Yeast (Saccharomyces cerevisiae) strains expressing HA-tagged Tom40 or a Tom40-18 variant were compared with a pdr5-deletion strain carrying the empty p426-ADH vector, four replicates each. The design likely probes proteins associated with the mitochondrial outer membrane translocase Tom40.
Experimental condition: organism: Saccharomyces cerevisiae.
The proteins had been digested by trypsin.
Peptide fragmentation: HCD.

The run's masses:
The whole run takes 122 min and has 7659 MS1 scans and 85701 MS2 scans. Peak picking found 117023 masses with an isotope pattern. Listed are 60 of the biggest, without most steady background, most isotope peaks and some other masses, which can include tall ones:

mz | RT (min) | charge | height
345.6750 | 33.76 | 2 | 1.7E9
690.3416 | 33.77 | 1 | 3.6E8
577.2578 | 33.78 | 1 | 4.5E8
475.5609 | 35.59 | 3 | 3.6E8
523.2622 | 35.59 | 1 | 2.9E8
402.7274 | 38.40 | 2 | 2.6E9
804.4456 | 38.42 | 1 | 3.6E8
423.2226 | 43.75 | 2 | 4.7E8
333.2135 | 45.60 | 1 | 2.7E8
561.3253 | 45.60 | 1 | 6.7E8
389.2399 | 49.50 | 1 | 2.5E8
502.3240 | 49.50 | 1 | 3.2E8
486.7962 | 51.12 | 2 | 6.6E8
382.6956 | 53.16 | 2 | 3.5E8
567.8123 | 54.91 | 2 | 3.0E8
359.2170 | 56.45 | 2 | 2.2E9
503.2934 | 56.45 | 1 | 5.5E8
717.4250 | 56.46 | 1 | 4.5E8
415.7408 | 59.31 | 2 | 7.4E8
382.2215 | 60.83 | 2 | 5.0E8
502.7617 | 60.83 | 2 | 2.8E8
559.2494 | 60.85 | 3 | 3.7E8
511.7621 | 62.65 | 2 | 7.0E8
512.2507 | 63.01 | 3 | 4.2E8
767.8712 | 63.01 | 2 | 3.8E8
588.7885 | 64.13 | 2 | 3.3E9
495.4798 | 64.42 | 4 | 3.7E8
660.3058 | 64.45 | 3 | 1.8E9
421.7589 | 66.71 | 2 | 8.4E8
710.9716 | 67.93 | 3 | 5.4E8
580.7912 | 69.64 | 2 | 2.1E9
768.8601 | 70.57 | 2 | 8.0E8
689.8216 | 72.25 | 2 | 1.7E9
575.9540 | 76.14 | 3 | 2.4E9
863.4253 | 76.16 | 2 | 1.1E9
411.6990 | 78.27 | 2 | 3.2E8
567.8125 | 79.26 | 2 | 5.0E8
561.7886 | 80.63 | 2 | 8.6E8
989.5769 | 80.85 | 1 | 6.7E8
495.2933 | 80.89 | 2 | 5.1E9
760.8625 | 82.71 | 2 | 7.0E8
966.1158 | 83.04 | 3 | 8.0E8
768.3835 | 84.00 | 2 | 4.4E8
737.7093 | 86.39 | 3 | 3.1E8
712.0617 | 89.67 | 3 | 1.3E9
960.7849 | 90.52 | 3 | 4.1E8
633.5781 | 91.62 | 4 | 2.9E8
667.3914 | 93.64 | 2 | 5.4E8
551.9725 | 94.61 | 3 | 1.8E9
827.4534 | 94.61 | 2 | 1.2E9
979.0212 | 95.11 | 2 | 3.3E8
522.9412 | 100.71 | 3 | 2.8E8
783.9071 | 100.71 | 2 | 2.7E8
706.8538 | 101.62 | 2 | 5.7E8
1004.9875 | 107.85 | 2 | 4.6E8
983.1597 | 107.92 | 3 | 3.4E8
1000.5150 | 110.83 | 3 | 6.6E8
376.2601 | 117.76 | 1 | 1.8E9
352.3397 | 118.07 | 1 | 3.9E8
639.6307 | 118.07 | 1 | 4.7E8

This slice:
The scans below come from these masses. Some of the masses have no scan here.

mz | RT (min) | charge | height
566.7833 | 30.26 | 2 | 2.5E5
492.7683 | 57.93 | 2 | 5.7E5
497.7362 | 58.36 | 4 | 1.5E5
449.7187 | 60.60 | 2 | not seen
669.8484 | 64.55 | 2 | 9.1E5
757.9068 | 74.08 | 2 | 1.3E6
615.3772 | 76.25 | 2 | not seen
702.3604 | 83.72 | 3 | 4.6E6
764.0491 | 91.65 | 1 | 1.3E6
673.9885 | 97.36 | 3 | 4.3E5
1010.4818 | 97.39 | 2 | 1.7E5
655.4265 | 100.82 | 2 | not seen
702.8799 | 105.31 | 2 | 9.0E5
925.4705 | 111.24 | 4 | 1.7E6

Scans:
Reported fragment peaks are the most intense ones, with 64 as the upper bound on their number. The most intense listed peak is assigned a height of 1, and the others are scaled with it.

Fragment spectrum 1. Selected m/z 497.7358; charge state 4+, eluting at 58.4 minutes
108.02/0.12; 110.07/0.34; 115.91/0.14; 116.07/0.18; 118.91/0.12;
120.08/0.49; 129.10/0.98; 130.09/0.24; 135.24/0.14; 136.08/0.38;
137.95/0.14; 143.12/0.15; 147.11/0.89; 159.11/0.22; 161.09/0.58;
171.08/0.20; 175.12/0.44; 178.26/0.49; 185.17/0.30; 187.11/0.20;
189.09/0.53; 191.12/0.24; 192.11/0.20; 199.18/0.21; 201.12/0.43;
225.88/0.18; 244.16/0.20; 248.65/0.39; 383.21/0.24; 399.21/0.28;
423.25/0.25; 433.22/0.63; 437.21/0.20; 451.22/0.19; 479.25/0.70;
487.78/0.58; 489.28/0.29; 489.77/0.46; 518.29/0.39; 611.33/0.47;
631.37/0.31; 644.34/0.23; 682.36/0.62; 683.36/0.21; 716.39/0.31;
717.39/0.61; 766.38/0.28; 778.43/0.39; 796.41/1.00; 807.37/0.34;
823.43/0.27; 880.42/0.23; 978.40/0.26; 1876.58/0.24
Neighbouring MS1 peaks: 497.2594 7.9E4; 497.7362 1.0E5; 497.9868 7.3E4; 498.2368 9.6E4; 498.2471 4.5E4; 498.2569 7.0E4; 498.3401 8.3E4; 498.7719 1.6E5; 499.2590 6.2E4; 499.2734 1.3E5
Leading candidate: TSSTSSHYNNINADLHAR, 0.90
Fragment ions:
796.41 y7+
682.36 y6+
161.09 a2+
189.09 b2+
611.33 y5+
175.12 y1+
248.65 y4++
136.08 Y immonium
110.07 H immonium
383.21 y3+
192.11 y3++
171.08 b2-H2O+

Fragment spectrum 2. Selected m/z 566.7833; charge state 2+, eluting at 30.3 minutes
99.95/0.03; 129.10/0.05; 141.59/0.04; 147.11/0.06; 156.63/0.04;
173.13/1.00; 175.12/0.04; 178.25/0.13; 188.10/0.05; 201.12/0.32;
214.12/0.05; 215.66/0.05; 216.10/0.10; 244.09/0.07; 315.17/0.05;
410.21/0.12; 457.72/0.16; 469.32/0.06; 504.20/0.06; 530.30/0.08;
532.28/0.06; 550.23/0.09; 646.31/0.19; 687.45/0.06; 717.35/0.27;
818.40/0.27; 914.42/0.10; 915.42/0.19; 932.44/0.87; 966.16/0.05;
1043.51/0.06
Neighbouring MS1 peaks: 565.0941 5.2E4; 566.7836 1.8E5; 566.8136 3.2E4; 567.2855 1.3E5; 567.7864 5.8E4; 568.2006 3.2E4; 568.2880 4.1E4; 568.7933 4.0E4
Leading candidate: TVNTANQQEK, 0.99
Fragment ions:
173.13 a2+
932.44 y8+
201.12 b2+
717.35 y6+
818.40 y7+
646.31 y5+
915.42 y8-NH3+
457.72 y8-H2O++
216.10 internal NT
914.42 y8-H2O+
147.11 y1+
532.28 y4+
315.17 b3+
188.10 internal NT-CO
214.12 internal VN
129.10 y1-H2O+

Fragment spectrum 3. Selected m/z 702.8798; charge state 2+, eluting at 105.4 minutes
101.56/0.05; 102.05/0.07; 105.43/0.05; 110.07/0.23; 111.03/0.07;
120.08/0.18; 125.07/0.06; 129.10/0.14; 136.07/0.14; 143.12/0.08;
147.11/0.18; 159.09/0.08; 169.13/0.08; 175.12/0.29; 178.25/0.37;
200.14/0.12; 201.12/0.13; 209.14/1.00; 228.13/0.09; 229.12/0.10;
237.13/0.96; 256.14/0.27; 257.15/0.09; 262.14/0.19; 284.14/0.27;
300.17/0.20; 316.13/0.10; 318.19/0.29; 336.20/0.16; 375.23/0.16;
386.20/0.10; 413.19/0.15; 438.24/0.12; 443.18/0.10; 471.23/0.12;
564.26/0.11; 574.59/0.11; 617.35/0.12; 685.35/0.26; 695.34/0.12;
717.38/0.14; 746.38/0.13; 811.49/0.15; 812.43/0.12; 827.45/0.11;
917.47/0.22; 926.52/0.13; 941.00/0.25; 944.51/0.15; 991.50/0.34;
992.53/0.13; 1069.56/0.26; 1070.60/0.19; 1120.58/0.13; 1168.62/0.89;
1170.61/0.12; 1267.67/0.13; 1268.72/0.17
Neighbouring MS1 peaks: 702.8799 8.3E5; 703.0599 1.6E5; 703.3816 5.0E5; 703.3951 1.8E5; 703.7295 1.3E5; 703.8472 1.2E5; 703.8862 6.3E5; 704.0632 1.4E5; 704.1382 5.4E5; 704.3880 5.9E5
Leading candidate: HVVSFFAELLDK, 0.99
Fragment ions:
209.14 a2+
237.13 b2+
1168.62 y10+
318.19 b3-H2O+
1069.56 y9+
110.07 H immonium
917.47 b8+
262.14 y2+
147.11 y1+
120.08 F immonium
336.20 b3+
375.23 y3+
129.10 y1-H2O+
717.38 b6+
201.12 internal LD-CO
1267.67 y11+
617.35 y5+
229.12 internal LD
102.05 E immonium

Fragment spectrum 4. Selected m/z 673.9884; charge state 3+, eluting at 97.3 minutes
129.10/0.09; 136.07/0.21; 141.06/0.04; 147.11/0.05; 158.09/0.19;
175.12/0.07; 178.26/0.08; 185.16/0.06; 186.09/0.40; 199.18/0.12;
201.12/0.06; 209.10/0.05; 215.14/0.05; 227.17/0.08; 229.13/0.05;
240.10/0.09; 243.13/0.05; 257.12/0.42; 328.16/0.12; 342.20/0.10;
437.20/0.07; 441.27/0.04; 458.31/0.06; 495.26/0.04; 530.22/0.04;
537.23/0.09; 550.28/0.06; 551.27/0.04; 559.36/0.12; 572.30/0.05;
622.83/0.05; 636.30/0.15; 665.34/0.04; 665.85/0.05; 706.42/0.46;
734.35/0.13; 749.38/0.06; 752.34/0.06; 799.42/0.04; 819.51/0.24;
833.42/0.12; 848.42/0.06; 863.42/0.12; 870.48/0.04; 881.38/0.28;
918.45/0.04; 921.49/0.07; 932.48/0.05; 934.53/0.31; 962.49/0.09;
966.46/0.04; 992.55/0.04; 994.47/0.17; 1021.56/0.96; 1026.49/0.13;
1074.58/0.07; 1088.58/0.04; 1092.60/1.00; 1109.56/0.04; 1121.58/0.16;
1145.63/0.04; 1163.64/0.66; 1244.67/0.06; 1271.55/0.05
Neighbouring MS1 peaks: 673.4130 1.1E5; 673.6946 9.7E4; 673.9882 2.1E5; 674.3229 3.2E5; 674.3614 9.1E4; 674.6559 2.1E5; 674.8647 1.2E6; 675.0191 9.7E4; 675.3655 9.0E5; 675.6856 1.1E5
Leading candidate: HAPMISDEIYNIVM(+15.99)ENK, 0.99
Fragment ions:
881.38 b8+
136.07 Y immonium
994.47 b9+
636.30 y5+
1026.49 y8+
863.42 y7+
962.49 y8-CH4SO+
537.23 y4+
129.10 y1-H2O+
437.20 b4+
749.38 y6+
752.34 b7+
550.28 b5+
147.11 y1+
209.10 b2+
572.30 y5-CH4SO+

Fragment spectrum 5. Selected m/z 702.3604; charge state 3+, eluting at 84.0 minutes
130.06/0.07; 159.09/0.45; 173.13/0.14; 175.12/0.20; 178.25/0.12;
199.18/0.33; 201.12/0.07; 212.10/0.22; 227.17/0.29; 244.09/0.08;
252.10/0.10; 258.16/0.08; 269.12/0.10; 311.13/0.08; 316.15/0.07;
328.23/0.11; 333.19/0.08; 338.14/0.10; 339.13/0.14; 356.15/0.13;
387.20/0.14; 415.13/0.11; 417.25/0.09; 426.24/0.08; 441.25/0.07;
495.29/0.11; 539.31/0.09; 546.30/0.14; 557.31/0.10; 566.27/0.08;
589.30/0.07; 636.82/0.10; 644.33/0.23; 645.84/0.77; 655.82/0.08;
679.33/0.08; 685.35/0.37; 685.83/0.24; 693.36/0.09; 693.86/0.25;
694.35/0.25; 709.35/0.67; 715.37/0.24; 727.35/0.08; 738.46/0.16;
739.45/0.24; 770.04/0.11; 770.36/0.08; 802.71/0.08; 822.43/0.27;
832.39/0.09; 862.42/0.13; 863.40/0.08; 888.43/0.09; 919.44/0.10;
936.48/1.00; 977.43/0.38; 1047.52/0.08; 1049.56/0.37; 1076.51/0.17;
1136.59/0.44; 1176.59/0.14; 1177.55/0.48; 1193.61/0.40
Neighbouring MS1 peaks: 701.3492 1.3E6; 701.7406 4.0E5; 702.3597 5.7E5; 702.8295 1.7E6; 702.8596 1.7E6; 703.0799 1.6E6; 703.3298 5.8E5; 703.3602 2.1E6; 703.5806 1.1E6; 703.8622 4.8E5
Leading candidate: LDNVMKNPGSINIYEIER, 0.99
Fragment ions:
936.48 y7+
645.84 y11++
709.35 y5+
1136.59 y9+
1193.61 y10+
1049.56 y8+
822.43 y6+
693.86 y12-H2O++
694.35 y12-NH3++
212.10 internal NP
175.12 y1+
1176.59 y10-NH3+
546.30 y4+
356.15 internal NPGS
269.12 internal NPG
636.82 y11-H2O++
919.44 y7-NH3+
417.25 y3+
201.12 a2+

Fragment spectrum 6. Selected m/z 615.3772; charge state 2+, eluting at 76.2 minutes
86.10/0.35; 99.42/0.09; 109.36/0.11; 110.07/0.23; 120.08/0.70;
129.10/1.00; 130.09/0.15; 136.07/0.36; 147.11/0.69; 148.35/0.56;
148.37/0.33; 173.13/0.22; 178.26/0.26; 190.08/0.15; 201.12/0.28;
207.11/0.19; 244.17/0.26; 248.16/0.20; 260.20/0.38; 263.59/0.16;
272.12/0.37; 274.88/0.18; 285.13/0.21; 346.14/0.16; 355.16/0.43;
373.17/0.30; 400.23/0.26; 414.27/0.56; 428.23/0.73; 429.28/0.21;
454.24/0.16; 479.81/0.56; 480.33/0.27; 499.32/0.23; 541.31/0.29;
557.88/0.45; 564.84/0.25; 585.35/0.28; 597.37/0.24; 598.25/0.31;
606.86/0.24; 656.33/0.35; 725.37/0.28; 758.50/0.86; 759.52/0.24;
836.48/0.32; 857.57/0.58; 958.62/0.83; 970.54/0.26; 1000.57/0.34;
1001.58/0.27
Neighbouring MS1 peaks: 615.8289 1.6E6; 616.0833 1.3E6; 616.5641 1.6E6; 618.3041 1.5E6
Leading candidate: DGVTVAKSIVLK, 0.90
Fragment ions:
129.10 y1-H2O+
758.50 y7+
958.62 y9+
147.11 y1+
857.57 y8+
479.81 y9++
355.16 b4-H2O+
260.20 y2+
272.12 b3+
86.10 L/I immonium
373.17 b4+
970.54 b10+
606.86 parent-NH3++
429.28 y8++
130.09 y1-NH3+

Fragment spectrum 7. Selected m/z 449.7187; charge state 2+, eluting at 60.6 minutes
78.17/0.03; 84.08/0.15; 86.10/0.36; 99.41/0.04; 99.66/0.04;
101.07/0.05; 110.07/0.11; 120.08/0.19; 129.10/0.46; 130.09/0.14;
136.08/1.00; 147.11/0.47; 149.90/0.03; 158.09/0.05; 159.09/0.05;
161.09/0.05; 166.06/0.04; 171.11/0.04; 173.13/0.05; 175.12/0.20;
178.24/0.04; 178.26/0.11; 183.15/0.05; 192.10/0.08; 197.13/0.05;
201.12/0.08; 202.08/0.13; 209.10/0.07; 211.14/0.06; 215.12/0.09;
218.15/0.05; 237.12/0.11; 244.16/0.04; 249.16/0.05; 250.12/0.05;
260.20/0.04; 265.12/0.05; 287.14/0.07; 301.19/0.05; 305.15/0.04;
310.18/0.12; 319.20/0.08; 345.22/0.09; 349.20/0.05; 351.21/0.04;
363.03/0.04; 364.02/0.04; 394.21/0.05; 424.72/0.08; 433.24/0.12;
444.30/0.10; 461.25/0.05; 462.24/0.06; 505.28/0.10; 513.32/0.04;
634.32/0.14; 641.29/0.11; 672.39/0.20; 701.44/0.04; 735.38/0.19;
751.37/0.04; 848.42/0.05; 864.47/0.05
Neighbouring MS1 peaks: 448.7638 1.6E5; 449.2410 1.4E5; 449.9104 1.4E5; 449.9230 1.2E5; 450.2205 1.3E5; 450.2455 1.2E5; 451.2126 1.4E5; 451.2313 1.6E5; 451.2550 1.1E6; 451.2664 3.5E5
Leading candidate: YTEWTAK, 0.99
Fragment ions:
136.08 Y immonium
147.11 y1+
129.10 y1-H2O+
735.38 y6+
84.08 K-NH3 immonium
130.09 y1-NH3+
634.32 y5+
237.12 a2+
505.28 y4+
201.12 y2-NH3+
319.20 y3+
301.19 y3-H2O+
159.09 W immonium
265.12 b2+
218.15 y2+

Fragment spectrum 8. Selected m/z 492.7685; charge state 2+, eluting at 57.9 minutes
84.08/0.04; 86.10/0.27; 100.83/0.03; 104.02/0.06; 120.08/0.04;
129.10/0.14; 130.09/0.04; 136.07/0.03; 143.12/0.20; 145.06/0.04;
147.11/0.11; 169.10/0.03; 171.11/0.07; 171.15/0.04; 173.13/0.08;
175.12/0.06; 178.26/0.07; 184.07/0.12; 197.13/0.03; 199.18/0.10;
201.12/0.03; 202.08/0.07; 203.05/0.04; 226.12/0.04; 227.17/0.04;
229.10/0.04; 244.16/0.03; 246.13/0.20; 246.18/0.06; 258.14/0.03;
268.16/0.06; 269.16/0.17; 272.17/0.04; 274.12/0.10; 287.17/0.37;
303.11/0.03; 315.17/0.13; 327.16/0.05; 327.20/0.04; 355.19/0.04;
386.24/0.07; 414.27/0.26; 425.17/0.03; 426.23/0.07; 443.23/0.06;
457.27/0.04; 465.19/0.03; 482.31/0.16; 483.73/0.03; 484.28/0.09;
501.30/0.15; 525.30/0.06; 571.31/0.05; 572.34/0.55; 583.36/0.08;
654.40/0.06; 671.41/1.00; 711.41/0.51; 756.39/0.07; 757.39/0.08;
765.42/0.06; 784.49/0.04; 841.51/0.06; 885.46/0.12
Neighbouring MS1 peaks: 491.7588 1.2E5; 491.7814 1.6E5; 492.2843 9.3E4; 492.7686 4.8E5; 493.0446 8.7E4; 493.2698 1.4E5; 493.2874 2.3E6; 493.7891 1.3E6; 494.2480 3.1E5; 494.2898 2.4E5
Leading candidate: VC[+71.0371]GATPLPR, 0.90
Fragment ions:
711.41 y7+
86.10 L/I immonium
246.13 a2+
482.31 y4+
885.46 y8+
274.12 b2+
583.36 y5+
443.23 y8++
654.40 y6+
175.12 y1+
272.17 y2+
303.11 internal C[+71.0371]GA

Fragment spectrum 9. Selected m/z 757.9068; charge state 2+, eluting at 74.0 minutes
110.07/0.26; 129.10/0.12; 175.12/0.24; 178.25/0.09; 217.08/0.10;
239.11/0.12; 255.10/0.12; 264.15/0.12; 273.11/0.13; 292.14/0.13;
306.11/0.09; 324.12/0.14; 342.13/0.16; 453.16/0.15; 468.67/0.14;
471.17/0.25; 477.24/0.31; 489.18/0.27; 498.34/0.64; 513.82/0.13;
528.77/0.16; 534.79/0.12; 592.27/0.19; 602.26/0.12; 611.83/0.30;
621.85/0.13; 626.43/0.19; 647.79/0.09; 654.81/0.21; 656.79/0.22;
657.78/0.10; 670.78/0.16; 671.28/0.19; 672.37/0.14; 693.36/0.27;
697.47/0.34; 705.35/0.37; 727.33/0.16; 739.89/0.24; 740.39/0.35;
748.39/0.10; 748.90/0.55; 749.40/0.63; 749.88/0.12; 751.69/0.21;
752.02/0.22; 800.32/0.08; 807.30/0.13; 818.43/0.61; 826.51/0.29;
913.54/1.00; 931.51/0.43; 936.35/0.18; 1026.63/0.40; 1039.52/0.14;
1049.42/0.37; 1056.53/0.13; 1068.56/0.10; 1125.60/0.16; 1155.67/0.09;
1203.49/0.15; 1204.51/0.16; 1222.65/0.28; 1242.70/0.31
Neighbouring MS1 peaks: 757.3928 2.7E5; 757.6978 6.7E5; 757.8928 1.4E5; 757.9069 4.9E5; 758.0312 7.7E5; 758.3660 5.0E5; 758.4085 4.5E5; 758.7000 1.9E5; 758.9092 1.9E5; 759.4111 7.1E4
Leading candidate: (+42.01)-ETSELSEAKPLIR, 0.85
Fragment ions:
913.54 y8+
498.34 y4+
749.40 parent-NH3++
748.90 parent-H2O++
1026.63 y9+
697.47 y6+
1242.70 y11+
826.51 y7+
489.18 b4+
471.17 b4-H2O+
175.12 y1+
671.28 b6-H2O+
626.43 y5+
342.13 b3-H2O+
672.37 y12++
513.82 y9++
273.11 b2+
621.85 y11++
602.26 b5+
255.10 b2-H2O+
217.08 internal SE
1155.67 y10+
800.32 b7-H2O+

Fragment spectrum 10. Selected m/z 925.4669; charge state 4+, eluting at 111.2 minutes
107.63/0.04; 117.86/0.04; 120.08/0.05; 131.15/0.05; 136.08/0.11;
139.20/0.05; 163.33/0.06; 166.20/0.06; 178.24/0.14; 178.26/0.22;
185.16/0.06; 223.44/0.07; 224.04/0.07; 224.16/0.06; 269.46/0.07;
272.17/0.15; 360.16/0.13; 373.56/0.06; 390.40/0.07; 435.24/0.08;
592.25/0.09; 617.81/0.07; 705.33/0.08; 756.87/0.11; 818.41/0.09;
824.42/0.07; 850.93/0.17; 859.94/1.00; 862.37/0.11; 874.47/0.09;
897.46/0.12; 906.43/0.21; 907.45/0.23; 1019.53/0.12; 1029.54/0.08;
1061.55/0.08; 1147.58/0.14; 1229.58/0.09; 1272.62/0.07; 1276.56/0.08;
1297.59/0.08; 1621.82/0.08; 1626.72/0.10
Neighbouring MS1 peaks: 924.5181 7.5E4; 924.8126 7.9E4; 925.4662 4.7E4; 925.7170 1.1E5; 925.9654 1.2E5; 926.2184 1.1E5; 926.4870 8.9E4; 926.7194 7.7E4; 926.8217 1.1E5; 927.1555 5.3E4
Leading candidate: IPGFTFQDLQSNYDLGLAPPLQDFYTVLSSSHK, 0.60
Fragment ions:
859.94 y15++
907.45 b8+ iso1
906.43 b8+
850.93 y15-H2O++
1147.58 b10+
1019.53 b9+
136.08 Y immonium
1621.82 y14+
120.08 F immonium

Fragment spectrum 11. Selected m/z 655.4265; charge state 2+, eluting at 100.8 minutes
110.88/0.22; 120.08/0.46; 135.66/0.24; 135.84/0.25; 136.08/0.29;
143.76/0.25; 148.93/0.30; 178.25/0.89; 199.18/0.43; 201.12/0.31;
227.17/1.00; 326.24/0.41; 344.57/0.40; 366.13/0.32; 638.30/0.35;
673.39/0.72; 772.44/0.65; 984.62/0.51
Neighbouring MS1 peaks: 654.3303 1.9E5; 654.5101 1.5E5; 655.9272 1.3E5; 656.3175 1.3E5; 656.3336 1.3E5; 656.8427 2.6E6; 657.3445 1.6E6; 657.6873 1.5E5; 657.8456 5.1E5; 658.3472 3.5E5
Leading candidate: ILVVLVGLPATSK, 0.90
Fragment ions:
227.17 b2+
673.39 y7+
772.44 y8+
984.62 y10+
199.18 a2+
326.24 b3+

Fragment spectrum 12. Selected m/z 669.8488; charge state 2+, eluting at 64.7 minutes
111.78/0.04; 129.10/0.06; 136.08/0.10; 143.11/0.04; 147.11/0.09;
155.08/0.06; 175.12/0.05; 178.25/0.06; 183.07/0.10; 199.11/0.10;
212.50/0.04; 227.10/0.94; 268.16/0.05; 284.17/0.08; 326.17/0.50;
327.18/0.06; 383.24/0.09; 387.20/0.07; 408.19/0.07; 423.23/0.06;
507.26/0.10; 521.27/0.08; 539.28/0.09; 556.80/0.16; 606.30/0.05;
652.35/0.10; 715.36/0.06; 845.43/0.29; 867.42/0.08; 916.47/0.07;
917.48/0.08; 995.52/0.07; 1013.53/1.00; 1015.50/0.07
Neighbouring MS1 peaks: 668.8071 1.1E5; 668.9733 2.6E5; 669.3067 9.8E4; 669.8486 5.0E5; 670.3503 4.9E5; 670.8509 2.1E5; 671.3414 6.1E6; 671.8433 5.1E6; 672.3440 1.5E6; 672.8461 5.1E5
Leading candidate: PEVPAPTKNEEK, 0.90
Fragment ions:
1013.53 y9+
227.10 b2+
326.17 b3+
845.43 y7+
556.80 y10++
507.26 y9++
199.11 a2+
147.11 y1+
917.48 b9-NH3+
916.47 y8+
995.52 y9-H2O+
423.23 b4+
129.10 y1-H2O+

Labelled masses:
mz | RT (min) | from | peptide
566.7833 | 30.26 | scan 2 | TVNTANQQEK
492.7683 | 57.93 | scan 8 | VC[+71.0371]GATPLPR
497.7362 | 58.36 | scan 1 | TSSTSSHYNNINADLHAR
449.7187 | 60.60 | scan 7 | YTEWTAK
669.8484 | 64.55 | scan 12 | PEVPAPTKNEEK
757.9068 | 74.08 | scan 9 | (+42.01)-ETSELSEAKPLIR
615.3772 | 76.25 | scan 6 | DGVTVAKSIVLK
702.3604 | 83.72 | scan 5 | LDNVMKNPGSINIYEIER
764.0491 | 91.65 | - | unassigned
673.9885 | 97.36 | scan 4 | HAPMISDEIYNIVM(+15.99)ENK
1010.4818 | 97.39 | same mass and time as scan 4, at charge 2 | HAPMISDEIYNIVM(+15.99)ENK
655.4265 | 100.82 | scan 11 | ILVVLVGLPATSK
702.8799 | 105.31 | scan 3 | HVVSFFAELLDK
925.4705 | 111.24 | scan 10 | IPGFTFQDLQSNYDLGLAPPLQDFYTVLSSSHK (uncertain)